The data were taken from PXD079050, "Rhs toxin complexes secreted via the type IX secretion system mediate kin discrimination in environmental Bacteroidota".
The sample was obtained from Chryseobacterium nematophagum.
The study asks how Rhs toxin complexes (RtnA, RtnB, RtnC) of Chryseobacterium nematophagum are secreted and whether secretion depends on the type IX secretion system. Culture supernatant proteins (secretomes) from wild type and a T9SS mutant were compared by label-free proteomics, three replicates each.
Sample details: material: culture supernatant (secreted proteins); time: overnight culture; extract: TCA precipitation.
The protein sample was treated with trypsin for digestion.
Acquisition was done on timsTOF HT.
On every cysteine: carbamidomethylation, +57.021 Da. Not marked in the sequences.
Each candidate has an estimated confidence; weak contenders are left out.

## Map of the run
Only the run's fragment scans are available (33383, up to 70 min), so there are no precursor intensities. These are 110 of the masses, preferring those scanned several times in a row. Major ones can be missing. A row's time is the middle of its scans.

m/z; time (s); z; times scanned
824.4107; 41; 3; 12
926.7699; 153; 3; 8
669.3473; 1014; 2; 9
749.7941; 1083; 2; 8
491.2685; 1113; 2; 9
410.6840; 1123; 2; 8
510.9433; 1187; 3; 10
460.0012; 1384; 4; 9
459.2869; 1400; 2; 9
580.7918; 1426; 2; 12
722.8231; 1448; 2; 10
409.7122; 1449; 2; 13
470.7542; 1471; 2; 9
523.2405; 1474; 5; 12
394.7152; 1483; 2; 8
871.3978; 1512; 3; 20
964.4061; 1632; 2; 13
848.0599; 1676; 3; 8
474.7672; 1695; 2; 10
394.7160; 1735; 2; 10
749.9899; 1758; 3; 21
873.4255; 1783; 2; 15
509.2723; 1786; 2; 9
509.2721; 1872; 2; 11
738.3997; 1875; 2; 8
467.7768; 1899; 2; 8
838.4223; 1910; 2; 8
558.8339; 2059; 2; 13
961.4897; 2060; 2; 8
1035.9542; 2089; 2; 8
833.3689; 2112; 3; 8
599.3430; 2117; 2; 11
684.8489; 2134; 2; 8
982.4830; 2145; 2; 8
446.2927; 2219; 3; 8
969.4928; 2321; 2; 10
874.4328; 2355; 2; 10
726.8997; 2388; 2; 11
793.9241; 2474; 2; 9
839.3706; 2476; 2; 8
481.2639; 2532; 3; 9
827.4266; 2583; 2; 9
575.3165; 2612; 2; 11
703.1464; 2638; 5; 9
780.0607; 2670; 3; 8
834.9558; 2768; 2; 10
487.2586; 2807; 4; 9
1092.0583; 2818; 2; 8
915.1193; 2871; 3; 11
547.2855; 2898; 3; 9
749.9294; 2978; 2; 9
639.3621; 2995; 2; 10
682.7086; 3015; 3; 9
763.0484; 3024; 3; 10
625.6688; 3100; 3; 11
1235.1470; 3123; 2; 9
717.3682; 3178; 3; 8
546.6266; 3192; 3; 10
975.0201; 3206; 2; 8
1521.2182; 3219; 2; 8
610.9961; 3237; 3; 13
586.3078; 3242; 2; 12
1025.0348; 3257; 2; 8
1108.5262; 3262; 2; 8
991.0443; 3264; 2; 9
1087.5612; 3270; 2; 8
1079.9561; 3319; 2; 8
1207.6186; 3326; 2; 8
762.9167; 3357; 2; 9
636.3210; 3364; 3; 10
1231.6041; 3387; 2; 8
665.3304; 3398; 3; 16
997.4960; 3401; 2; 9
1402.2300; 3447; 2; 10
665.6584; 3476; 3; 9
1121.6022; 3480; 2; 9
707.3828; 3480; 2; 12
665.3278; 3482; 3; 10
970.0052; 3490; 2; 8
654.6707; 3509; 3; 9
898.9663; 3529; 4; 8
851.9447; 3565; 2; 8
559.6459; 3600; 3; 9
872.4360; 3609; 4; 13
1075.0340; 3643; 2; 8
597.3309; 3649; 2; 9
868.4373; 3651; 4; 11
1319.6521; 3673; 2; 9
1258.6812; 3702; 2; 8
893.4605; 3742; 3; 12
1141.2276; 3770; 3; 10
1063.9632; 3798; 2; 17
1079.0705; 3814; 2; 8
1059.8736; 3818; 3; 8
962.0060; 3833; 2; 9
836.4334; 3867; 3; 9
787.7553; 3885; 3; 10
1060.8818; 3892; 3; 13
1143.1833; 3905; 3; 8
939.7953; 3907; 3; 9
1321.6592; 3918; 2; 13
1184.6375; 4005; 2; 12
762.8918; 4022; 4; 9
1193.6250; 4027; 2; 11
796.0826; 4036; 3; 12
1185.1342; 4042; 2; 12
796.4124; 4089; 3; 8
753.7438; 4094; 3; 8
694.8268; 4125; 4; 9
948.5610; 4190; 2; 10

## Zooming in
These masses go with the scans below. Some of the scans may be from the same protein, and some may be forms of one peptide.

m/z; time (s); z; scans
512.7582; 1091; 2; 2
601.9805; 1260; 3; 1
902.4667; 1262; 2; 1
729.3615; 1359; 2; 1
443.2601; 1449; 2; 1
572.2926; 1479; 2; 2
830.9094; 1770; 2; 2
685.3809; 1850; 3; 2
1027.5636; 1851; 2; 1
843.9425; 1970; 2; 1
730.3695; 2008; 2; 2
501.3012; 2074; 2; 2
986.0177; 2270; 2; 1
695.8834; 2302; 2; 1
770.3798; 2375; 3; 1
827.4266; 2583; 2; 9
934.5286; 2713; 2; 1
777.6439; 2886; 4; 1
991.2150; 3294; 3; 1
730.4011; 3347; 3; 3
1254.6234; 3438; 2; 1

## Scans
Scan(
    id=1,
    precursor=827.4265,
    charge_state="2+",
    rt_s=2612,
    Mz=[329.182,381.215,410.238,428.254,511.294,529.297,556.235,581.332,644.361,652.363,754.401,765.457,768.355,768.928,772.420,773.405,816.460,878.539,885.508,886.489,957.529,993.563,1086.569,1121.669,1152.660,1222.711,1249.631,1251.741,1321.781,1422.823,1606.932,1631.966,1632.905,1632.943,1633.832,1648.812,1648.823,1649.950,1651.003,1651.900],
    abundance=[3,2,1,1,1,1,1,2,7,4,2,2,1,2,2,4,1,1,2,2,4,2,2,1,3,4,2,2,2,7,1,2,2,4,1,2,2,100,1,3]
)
Annotated peaks:
644.36: y6
773.41: y7
886.49: y8
957.53: y9
1086.57: y10
1249.63: y11
768.36: b7
428.25: y4-18
529.30: y5-18
Leading candidate: LGYAYEALEPTIDAK
How sure: 0.90
From: Superoxide dismutase (D1632_03205, A0A3M7LE33)

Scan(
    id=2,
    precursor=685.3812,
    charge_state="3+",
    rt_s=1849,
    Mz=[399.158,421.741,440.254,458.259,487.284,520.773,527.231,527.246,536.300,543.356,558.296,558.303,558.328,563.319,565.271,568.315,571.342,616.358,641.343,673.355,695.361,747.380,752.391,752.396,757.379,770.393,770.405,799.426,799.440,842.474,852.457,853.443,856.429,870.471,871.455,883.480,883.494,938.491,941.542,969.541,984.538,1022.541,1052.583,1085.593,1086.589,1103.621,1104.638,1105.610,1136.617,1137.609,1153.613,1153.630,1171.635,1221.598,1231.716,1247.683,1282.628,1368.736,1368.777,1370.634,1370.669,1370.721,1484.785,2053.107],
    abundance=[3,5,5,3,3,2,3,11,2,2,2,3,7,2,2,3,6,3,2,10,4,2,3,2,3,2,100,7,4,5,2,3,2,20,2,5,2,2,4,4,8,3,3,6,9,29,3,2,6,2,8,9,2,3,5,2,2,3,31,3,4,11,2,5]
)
Annotated peaks:
487.28: y4
558.33: y5
673.36: y6
770.41: y7
883.49: y8
984.54: y9
1085.59: y10
458.26: b4
571.34: b5
799.43: b8
870.47: b9
969.54: b10
1171.64: b12
752.39: y7-18
440.25: b4-18
852.46: b9-18
853.44: b9-17
1052.58: b11-18
1153.63: b12-18
842.47: a9
941.54: a10
527.25: int PDADK
Leading candidate: TDKLIGGNAVTTIPDADKPK
How sure: 0.99
From: Teneurin-like YD-shell domain-containing protein (D1632_10710, A0A3M7LBY0)

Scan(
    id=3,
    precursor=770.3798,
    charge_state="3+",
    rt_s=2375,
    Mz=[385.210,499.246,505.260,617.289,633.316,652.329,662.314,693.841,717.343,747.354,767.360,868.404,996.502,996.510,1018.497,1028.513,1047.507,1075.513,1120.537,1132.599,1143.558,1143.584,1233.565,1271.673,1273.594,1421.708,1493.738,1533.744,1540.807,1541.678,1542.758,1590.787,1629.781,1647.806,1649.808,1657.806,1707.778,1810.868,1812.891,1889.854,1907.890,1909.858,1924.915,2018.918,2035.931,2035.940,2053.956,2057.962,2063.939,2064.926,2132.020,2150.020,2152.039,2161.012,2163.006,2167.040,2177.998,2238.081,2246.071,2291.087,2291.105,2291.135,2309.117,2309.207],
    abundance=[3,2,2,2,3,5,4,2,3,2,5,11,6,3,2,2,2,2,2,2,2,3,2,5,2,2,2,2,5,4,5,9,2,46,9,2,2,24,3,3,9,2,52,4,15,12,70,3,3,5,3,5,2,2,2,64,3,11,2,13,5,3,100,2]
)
Annotated peaks:
505.26: y5
652.33: y6
767.36: y7
868.40: y8
996.50: y9
1143.56: y10
1271.67: y11
693.84: y12^2+
1533.74: y13
1590.79: y14
1647.81: y15
1810.87: y16
1924.92: y17
2053.96: y18
2167.04: y19
2238.08: y20
385.21: b4
499.25: b5
662.31: b6
1542.76: b14
1657.81: b15
2163.01: b20
1629.78: y15-18
1907.89: y17-17
2035.94: y18-18
2150.02: y19-17
1075.51: y19-17^2+
2309.12: precursor
Leading candidate: AAIENYGGFDKFKTDFSEAAK
How sure: 0.99
From: Superoxide dismutase (D1632_03205, A0A3M7LE33)

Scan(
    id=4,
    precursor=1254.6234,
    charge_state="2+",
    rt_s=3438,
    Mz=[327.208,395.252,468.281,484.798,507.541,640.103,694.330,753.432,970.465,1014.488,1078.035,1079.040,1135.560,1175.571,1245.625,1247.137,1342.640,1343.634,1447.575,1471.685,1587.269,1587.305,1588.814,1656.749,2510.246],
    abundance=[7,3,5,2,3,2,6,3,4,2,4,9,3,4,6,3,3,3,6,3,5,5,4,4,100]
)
Annotated peaks:
694.33: y5
970.47: y7
1656.75: y12
1175.57: y19^2+
468.28: b5
1245.63: precursor-18^2+
Leading candidate: GTPVLGLDVWEHAYYLNYQNR
How sure: 0.90
From: Superoxide dismutase (D1632_03205, A0A3M7LE33)

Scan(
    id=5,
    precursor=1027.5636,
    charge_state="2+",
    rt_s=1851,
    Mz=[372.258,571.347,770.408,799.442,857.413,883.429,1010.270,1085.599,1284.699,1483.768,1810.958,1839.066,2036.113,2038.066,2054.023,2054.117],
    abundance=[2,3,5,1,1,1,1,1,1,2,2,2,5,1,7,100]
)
The same neutral mass as scan 2, at another charge and at about the same time. Shared peaks include scan 2's b5, b8, y7 and y10.
Annotated peaks:
372.26: y3
770.41: y7
1085.60: y10
1483.77: y15
571.35: b5
799.44: b8
1284.70: b13
1810.96: b18
2054.12: precursor
Leading candidate: TDKLIGGNAVTTIPDADKPK
How sure: 0.90
From: Teneurin-like YD-shell domain-containing protein (D1632_10710, A0A3M7LBY0)

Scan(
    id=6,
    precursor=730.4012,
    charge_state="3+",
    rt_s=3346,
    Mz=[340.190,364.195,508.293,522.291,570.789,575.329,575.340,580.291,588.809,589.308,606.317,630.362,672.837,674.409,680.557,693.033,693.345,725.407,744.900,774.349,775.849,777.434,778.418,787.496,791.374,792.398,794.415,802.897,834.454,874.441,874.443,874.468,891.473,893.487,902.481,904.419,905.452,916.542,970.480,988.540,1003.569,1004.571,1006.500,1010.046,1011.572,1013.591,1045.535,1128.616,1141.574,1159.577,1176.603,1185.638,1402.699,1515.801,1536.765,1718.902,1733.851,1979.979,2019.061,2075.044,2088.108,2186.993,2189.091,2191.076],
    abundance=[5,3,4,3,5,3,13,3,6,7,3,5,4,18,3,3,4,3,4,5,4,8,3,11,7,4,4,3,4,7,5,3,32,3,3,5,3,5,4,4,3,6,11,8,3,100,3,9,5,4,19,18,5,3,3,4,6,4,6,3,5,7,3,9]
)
Annotated peaks:
575.34: y5
674.41: y6
787.50: y7
916.54: y8
1013.59: y9
1128.62: y10
1185.64: y11
902.48: y16^2+
2019.06: y18
1010.05: y18^2+
630.36: b6
777.43: b7
891.47: b8
1004.57: b9
1176.60: b11
588.81: b11^2+
1402.70: b13
1515.80: b14
893.49: y16-18^2+
874.44: b8-17
522.29: b10-18^2+
1159.58: b11-17
580.29: b11-17^2+
693.35: b13-17^2+
340.19: int PEL
589.31: b11^2+ isotope
Leading candidate: VASKPFFNLGDPELVTVLDK
How sure: 0.99
From: TlpA family protein disulfide reductase (D1632_17465, A0A3M7L803)

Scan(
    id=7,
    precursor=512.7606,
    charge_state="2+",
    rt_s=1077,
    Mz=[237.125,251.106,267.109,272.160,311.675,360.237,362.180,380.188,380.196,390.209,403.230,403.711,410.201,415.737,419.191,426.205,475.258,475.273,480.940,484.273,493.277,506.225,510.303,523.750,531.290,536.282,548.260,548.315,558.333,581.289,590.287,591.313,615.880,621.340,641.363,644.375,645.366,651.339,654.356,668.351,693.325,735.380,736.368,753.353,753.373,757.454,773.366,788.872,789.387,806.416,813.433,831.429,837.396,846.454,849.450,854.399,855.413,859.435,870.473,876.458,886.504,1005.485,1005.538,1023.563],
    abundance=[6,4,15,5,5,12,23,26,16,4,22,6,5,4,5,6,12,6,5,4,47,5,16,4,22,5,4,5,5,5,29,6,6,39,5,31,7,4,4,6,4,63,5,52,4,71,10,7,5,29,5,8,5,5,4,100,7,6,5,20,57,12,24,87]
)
Annotated peaks:
360.24: y3
475.26: y4
590.29: y5
753.35: y6
854.40: y7
272.16: b3
419.19: y7-17^2+
Leading candidate: GITYDDKGR
How sure: 0.99
From: Teneurin-like YD-shell domain-containing protein (D1632_10710, A0A3M7LBY0)
Probable co-eluting peptide: HQIIQNAAK [z=2] - y4 403.23, y5 531.29, y6 644.38, y7 757.45

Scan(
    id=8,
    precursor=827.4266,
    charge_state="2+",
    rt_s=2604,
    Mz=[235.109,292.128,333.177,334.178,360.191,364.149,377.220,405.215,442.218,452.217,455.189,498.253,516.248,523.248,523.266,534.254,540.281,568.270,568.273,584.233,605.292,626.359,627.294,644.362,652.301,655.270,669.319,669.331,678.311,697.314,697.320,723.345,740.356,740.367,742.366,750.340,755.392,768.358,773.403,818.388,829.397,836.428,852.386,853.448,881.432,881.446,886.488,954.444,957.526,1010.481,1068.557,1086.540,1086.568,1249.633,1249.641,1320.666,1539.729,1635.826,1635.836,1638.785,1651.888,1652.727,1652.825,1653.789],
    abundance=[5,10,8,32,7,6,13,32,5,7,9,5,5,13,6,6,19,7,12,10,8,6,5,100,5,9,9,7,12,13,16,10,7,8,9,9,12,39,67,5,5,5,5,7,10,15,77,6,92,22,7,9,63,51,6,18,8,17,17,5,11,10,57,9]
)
Same precursor as scan 1 and at about the same time. Shared peaks include that scan's b7, y6, y7, y8, y9, y10 and y11.
Annotated peaks:
333.18: y3
644.36: y6
773.40: y7
886.49: y8
957.53: y9
1086.57: y10
1249.63: y11
1320.67: y12
742.37: y13^2+
334.18: b3
405.22: b4
568.27: b5
697.32: b6
768.36: b7
881.45: b8
1010.48: b9
755.39: y7-18
1068.56: y10-18
750.34: b7-18
377.22: a4
540.28: a5
740.37: a7
853.45: a8
235.11: int YA
292.13: int GYA
364.15: int AYE
455.19: int GYAY
498.25: int PTIDA
Leading candidate: LGYAYEALEPTIDAK
How sure: 0.99
From: Superoxide dismutase (D1632_03205, A0A3M7LE33)

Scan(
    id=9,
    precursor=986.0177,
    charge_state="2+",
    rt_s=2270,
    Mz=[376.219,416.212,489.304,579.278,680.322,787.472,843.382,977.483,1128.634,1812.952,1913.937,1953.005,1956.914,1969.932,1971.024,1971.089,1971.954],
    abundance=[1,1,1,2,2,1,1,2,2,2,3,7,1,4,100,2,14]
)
Annotated peaks:
376.22: y3
489.30: y4
787.47: y7
1128.63: y10
1812.95: y15
416.21: b4
579.28: b5
680.32: b6
843.38: b7
977.48: precursor-17^2+
1971.02: precursor
Leading candidate: GTKEYTYNNLGQLITQK
How sure: 0.90
From: Teneurin-like YD-shell domain-containing protein (D1632_10710, A0A3M7LBY0)

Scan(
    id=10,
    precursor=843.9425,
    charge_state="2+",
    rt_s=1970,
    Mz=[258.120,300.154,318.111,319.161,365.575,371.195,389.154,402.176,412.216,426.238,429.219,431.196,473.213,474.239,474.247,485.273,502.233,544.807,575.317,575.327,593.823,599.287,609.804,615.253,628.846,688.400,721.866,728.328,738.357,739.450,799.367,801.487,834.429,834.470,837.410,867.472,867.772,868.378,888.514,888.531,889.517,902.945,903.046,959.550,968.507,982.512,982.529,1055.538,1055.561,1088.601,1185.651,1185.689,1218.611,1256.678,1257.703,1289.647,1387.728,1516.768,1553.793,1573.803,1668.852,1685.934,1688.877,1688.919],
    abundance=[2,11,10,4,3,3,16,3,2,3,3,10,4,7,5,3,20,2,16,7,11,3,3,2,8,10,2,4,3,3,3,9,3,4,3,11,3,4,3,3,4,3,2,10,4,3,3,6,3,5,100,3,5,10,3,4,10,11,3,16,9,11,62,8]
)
Annotated peaks:
319.16: y3
575.32: y5
688.40: y6
801.49: y7
888.51: y8
959.55: y9
1088.60: y10
544.81: y10^2+
1185.65: y11
1256.68: y12
628.85: y12^2+
1387.73: y13
1516.77: y14
1573.80: y15
300.15: b3
431.20: b4
502.23: b5
599.29: b6
728.33: b7
799.37: b8
868.38: b9-18
474.24: a5
318.11: int GEM
485.27: int IKQD
Leading candidate: IGEMAPEASLIKQDGK
How sure: 0.99
From: TlpA family protein disulfide reductase (D1632_17465, A0A3M7L803)

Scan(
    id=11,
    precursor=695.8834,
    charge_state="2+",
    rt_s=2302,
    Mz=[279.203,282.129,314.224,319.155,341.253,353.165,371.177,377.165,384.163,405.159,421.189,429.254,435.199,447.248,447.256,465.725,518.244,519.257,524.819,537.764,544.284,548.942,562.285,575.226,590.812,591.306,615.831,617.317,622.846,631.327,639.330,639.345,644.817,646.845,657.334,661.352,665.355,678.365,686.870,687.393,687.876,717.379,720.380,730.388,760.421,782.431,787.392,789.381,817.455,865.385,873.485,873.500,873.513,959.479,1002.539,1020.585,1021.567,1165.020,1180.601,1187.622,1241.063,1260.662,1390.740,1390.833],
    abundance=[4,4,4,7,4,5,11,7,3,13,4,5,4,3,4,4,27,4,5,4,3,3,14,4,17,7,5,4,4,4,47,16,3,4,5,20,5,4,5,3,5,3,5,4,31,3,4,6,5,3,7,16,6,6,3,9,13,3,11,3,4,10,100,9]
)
Annotated peaks:
319.16: y3
447.26: y4
562.29: y5
661.35: y6
760.42: y7
873.50: y8
1020.59: y9
1180.60: y10
590.81: y10^2+
639.33: y11^2+
371.18: b3
518.24: b4
631.33: b5
730.39: b6
1187.62: b10
429.25: y4-18
353.17: b3-18
686.87: precursor-18^2+
1390.74: precursor
405.16: int PCF
421.19: int CFI
Leading candidate: LPCFIVVDKDGK
How sure: 0.90
From: TlpA family protein disulfide reductase (D1632_17465, A0A3M7L803)

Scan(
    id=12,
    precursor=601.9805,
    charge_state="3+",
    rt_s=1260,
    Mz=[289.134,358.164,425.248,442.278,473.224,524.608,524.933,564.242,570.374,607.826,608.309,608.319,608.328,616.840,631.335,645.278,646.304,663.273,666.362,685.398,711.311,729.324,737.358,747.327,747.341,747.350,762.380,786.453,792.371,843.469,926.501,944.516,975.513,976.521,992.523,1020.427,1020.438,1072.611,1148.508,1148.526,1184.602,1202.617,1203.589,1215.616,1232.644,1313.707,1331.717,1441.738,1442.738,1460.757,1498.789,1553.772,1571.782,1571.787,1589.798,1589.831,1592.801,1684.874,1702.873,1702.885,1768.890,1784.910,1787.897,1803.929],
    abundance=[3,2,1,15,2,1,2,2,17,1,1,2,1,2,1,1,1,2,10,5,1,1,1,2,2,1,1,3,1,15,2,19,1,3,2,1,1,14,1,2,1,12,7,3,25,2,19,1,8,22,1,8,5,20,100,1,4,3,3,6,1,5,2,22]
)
Annotated peaks:
442.28: y4
570.37: y5
685.40: y6
786.45: y7
843.47: y8
944.52: y9
1072.61: y10
1232.64: y11
1331.72: y12
666.36: y12^2+
1460.76: y13
1589.80: y14
1702.89: y15
473.22: b4
425.25: y4-17
926.50: y9-18
1215.62: y11-17
607.83: y11-18^2+
608.31: y11-17^2+
1313.71: y12-18
1442.74: y13-18
1571.79: y14-18
1684.87: y15-18
1803.93: precursor
289.13: int CK
358.16: int EEV
608.33: y11-18^2+ isotope
Leading candidate: TIEEVCKTGTDKPAVR
How sure: 0.99
From: Superoxide dismutase (D1632_03205, A0A3M7LE33)

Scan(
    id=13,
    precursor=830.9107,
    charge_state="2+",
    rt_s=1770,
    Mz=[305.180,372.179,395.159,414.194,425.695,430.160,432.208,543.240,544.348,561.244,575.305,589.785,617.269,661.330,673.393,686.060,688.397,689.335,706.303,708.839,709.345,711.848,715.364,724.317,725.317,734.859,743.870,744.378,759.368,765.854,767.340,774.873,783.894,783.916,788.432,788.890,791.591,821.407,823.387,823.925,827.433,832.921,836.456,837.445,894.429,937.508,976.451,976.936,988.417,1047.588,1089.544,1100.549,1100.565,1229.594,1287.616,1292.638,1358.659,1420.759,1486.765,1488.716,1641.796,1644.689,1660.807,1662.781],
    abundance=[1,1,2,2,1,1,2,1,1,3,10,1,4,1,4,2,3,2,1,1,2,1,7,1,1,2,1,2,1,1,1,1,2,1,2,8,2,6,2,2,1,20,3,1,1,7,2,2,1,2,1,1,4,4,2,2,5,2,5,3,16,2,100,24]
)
Annotated peaks:
544.35: y5
673.39: y6
836.46: y7
937.51: y8
1100.57: y9
1229.59: y10
1358.66: y11
1486.77: y12
743.87: y12^2+
432.21: b4
561.24: b5
724.32: b6
988.42: b8
734.86: y12-18^2+
414.19: b4-18
543.24: b5-18
706.30: b6-18
1660.81: precursor
744.38: y12^2+ isotope
Leading candidate: SSKEEYTYENGLLK
How sure: 0.99
From: Teneurin-like YD-shell domain-containing protein (D1632_10710, A0A3M7LBY0)

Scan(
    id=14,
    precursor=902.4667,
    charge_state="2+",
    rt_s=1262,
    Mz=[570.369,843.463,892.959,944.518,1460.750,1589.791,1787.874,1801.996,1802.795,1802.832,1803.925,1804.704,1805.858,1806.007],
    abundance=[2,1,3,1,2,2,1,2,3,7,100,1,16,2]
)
The same neutral mass as scan 12, in a different charge state and at about the same time. The peaks in common include that scan's y5, y8, y9, y13 and y14.
Annotated peaks:
570.37: y5
843.46: y8
944.52: y9
1460.75: y13
1589.79: y14
1803.93: precursor
Leading candidate: TIEEVCKTGTDKPAVR
How sure: 0.90
From: Superoxide dismutase (D1632_03205, A0A3M7LE33)

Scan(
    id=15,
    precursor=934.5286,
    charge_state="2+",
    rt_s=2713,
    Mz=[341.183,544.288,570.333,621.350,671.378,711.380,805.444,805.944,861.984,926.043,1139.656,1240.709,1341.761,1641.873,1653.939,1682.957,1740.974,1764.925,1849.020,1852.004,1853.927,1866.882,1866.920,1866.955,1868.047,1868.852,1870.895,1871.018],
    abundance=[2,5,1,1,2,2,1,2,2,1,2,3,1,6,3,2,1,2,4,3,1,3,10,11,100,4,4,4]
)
Annotated peaks:
544.29: y5
1139.66: y11
570.33: y11^2+
1240.71: y12
1341.76: y13
671.38: y13^2+
1641.87: y15
711.38: b6-18
1868.05: precursor
Leading candidate: LINWTTPLSGIKPSANR
How sure: 0.90
From: Teneurin-like YD-shell domain-containing protein (D1632_10710, A0A3M7LBY0)

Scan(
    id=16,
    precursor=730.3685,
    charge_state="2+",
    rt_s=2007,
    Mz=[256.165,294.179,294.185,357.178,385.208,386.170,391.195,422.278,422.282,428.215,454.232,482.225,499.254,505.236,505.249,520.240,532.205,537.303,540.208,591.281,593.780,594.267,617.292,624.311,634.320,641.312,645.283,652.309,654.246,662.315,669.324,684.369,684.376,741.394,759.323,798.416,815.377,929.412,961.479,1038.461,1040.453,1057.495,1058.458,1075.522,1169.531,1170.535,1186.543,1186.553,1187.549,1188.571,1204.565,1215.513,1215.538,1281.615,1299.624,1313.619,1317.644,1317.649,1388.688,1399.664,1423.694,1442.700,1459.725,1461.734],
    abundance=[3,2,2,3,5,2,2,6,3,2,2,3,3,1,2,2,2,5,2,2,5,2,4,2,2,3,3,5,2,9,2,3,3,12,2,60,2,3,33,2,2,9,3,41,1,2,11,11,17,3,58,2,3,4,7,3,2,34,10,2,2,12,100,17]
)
Relative to scan 3, this peptide measures about 849.40 Da lighter. Recurring here: scan 3's b4, b5 and b6. Moved by the same mass: that scan's b20 to 1313.62 (b12 here), y11 to 422.28 (y3 here), y14 to 741.39 (y6 here), y15 to 798.42 (y7 here), y16 to 961.48 (y8 here).
Annotated peaks:
294.18: y2
422.28: y3
537.30: y4
684.37: y5
741.39: y6
798.42: y7
961.48: y8
1075.52: y9
1204.57: y10
1317.65: y11
1388.69: y12
256.17: b3
385.21: b4
499.25: b5
662.32: b6
1038.46: b10
1313.62: b12
391.20: y7-17^2+
1186.55: y10-18
1187.55: y10-17
593.78: y10-18^2+
594.27: y10-17^2+
482.23: b5-17
645.28: b6-17
634.32: a6
1459.73: precursor
357.18: int IEN
428.22: int AIEN
520.24: int IENY
Leading candidate: AAIENYGGFDKFK
How sure: 0.99
From: Superoxide dismutase (D1632_03205, A0A3M7LE33)

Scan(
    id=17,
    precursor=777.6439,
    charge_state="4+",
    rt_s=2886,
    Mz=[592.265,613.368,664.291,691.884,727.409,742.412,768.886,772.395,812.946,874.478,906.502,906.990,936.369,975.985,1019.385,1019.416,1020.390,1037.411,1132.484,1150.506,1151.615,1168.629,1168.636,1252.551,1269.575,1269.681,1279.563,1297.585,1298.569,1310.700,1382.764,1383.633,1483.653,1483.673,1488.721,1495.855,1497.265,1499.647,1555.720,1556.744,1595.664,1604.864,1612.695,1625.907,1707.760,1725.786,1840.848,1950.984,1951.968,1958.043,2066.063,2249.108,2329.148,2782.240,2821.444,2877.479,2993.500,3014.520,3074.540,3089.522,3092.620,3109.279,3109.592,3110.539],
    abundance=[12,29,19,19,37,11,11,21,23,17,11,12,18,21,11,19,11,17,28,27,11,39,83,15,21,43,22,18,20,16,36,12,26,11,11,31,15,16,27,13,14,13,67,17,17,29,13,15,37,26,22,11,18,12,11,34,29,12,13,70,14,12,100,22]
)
Annotated peaks:
613.37: y6
742.41: y7
1168.63: y12
1269.68: y13
1382.76: y14
691.88: y14^2+
1495.86: y15
812.95: y16^2+
1958.04: y18
2821.44: y26
2993.50: y28
1497.27: y28^2+
936.37: b9
1037.41: b10
1150.51: b11
1297.59: b12
1483.65: b13
1612.70: b14
1725.79: b15
1151.62: y12-17
1488.72: y28-17^2+
1019.42: b10-18
1020.39: b10-17
1132.48: b11-18
1279.56: b12-18
1595.66: b14-17
1707.76: b15-18
1269.58: a12
Leading candidate: NN[Deamidated]GGGHFNHTLFWEILTPGGSKEPVGNVK
How sure: 0.70
Not ruled out: NNGGGHFN[Deamidated]HTLFWEILTPGGSKEPVGNVK (0.10); N[Deamidated]NGGGHFNHTLFWEILTPGGSKEPVGNVK (0.05)
From: Superoxide dismutase (D1632_03205, A0A3M7LE33)

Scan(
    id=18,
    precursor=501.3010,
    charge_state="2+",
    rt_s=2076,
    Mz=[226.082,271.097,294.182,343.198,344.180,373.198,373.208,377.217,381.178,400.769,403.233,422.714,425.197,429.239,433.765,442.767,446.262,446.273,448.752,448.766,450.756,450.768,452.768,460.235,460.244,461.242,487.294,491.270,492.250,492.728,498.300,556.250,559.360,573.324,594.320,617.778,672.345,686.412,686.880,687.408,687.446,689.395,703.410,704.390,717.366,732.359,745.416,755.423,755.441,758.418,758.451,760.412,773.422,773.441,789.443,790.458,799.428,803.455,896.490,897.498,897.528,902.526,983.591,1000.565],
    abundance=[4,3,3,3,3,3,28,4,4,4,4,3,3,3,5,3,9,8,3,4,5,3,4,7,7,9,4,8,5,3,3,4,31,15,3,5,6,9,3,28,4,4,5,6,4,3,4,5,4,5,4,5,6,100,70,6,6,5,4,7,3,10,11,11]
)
Annotated peaks: none
Leading candidate: unidentified
Seems to contain ions of: NISLLSPEK [z=2] - y3 373.21, y4 460.24, y5 573.32, y6 686.41, y7 773.44

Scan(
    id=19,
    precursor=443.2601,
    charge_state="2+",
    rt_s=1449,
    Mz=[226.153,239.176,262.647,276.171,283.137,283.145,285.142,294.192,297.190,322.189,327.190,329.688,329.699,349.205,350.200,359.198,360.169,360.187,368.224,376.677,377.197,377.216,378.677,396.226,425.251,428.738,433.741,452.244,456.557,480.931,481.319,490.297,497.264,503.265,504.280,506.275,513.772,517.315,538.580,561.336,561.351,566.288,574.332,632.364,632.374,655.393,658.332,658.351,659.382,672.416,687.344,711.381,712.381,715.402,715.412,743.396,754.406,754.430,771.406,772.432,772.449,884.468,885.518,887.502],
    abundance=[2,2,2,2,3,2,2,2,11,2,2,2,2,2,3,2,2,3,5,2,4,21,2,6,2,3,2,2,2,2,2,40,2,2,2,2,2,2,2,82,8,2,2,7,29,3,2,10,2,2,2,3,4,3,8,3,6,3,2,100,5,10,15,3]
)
Annotated peaks: none
Leading candidate: not identified

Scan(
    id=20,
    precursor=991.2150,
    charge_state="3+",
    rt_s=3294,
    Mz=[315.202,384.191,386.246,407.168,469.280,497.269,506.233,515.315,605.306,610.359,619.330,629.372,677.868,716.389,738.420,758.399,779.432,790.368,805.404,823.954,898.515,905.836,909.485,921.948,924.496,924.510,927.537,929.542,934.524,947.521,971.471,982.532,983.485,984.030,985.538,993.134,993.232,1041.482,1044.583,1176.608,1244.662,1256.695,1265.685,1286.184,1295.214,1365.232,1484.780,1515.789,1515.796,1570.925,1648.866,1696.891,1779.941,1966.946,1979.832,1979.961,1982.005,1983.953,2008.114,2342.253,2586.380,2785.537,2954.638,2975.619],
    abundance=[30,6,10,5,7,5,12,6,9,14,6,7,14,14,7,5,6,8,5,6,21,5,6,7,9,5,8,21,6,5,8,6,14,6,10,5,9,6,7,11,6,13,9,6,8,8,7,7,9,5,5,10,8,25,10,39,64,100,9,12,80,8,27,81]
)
Annotated peaks:
315.20: y3
515.32: y5
929.54: y9
1044.58: y10
898.52: y17^2+
2342.25: y22
2586.38: y24
386.25: b4
1176.61: b11
1515.79: b14
758.40: b14^2+
947.52: y18-17^2+
985.54: precursor-17^3+
619.33: int PFFNL
Leading candidate: VASKPFFNLGDPELVTVLDKQTGLSAPK
How sure: 0.90
From: TlpA family protein disulfide reductase (D1632_17465, A0A3M7L803)

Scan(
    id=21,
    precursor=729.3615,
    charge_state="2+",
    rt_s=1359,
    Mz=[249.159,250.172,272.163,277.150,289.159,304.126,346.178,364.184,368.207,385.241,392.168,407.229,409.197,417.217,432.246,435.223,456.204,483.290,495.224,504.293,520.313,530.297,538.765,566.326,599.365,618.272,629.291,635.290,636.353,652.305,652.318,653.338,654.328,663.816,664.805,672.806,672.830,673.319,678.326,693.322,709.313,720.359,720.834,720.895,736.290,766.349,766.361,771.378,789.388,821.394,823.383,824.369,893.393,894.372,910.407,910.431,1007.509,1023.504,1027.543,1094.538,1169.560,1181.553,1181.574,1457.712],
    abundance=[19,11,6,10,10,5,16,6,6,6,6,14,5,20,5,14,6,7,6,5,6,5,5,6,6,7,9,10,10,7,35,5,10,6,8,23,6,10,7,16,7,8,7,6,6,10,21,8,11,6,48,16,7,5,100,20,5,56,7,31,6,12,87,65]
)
Annotated peaks:
289.16: y2
652.32: y5
766.36: y6
823.38: y7
910.41: y8
1023.50: y9
1094.54: y10
1181.57: y11
672.83: y12^2+
277.15: b2
364.18: b3
435.22: b4
1169.56: b11
409.20: y3-17
635.29: y5-17
893.39: y8-17
538.77: y10-18^2+
663.82: y12-18^2+
346.18: b3-18
417.22: b4-18
530.30: b5-18
789.39: b8-17
249.16: a2
407.23: a4
720.36: precursor-18^2+
720.83: precursor-17^2+
1457.71: precursor
272.16: int SAI
Leading candidate: LYSAISGNPEHNR
How sure: 0.99
From: V-type ATPase 116kDa subunit family protein (D1631_09170, A0A3M7LCD5)

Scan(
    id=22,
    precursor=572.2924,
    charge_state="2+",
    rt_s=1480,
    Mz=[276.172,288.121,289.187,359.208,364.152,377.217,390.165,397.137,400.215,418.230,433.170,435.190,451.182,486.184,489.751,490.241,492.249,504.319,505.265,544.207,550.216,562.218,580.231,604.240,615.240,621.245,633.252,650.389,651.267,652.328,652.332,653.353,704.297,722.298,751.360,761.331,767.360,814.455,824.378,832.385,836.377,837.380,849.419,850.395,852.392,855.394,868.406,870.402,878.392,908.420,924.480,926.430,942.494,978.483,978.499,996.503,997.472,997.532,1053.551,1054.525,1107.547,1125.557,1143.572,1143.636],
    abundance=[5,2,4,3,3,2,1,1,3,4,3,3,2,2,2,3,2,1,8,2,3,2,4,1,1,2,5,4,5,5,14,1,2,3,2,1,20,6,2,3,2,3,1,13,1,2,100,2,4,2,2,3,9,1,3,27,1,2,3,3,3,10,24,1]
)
Compared with scan 3, this peptide measures about 1165.55 Da lighter. Shared peaks include scan 3's y5, y6, y7, y8 and y9. Shifted by that mass: that scan's b14 to 377.22 (b3 here), b15 to 492.25 (b4 here), b20 to 997.47 (b9 here).
Annotated peaks:
289.19: y3
418.23: y4
505.27: y5
652.33: y6
767.36: y7
868.41: y8
996.50: y9
276.17: b2
377.22: b3
492.25: b4
855.39: b7
926.43: b8
997.47: b9
400.22: y4-18
850.40: y8-18
978.48: y9-18
489.75: y9-18^2+
490.24: y9-17^2+
359.21: b3-18
837.38: b7-18
908.42: b8-18
1143.57: precursor
288.12: int SEA
364.15: int TDF
435.19: int FSEA
451.18: int TDFS
Leading candidate: FKTDFSEAAK
How sure: 0.99
From: Superoxide dismutase (D1632_03205, A0A3M7LE33)

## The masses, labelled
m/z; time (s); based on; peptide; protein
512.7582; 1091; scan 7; GITYDDKGR; Teneurin-like YD-shell domain-containing protein (A0A3M7LBY0)
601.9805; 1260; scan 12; TIEEVCKTGTDKPAVR; Superoxide dismutase (A0A3M7LE33)
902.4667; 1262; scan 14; TIEEVCKTGTDKPAVR; Superoxide dismutase (A0A3M7LE33)
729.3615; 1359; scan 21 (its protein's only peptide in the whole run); LYSAISGNPEHNR; V-type ATPase 116kDa subunit family protein (A0A3M7LCD5) (rests on one peptide)
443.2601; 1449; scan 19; unknown; -
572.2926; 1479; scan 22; FKTDFSEAAK; Superoxide dismutase (A0A3M7LE33)
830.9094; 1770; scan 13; SSKEEYTYENGLLK; Teneurin-like YD-shell domain-containing protein (A0A3M7LBY0)
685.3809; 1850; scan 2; TDKLIGGNAVTTIPDADKPK; Teneurin-like YD-shell domain-containing protein (A0A3M7LBY0)
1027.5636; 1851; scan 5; TDKLIGGNAVTTIPDADKPK; Teneurin-like YD-shell domain-containing protein (A0A3M7LBY0)
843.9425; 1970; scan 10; IGEMAPEASLIKQDGK; TlpA family protein disulfide reductase (A0A3M7L803)
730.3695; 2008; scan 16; AAIENYGGFDKFK; Superoxide dismutase (A0A3M7LE33)
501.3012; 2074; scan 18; unknown; -
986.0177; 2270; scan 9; GTKEYTYNNLGQLITQK; Teneurin-like YD-shell domain-containing protein (A0A3M7LBY0)
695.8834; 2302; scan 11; LPCFIVVDKDGK; TlpA family protein disulfide reductase (A0A3M7L803)
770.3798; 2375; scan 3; AAIENYGGFDKFKTDFSEAAK; Superoxide dismutase (A0A3M7LE33)
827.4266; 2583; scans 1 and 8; LGYAYEALEPTIDAK; Superoxide dismutase (A0A3M7LE33)
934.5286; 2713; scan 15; LINWTTPLSGIKPSANR; Teneurin-like YD-shell domain-containing protein (A0A3M7LBY0)
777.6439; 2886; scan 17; NN[Deamidated]GGGHFNHTLFWEILTPGGSKEPVGNVK (site uncertain); Superoxide dismutase (A0A3M7LE33)
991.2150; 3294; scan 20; VASKPFFNLGDPELVTVLDKQTGLSAPK; TlpA family protein disulfide reductase (A0A3M7L803)
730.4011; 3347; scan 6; VASKPFFNLGDPELVTVLDK; TlpA family protein disulfide reductase (A0A3M7L803)
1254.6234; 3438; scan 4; GTPVLGLDVWEHAYYLNYQNR; Superoxide dismutase (A0A3M7LE33)

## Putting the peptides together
- Scans 1, 3, 4, 8, 12, 14, 16, 17 and 22: 7 peptides of Superoxide dismutase (D1632_03205, A0A3M7LE33). These scans cover residues 8-22, 52-117 and 155-175 of its 198 residues.
- Scans 2, 5, 7, 9, 13 and 15: 5 peptides of Teneurin-like YD-shell domain-containing protein (D1632_10710, A0A3M7LBY0). These scans cover residues 299-318, 402-415, 720-736, 801-809 and 933-949 of its 1336 residues.
- Scans 6, 10, 11 and 20: 4 peptides of TlpA family protein disulfide reductase (D1632_17465, A0A3M7L803). These scans cover residues 331-346 and 440-479 of its 510 residues.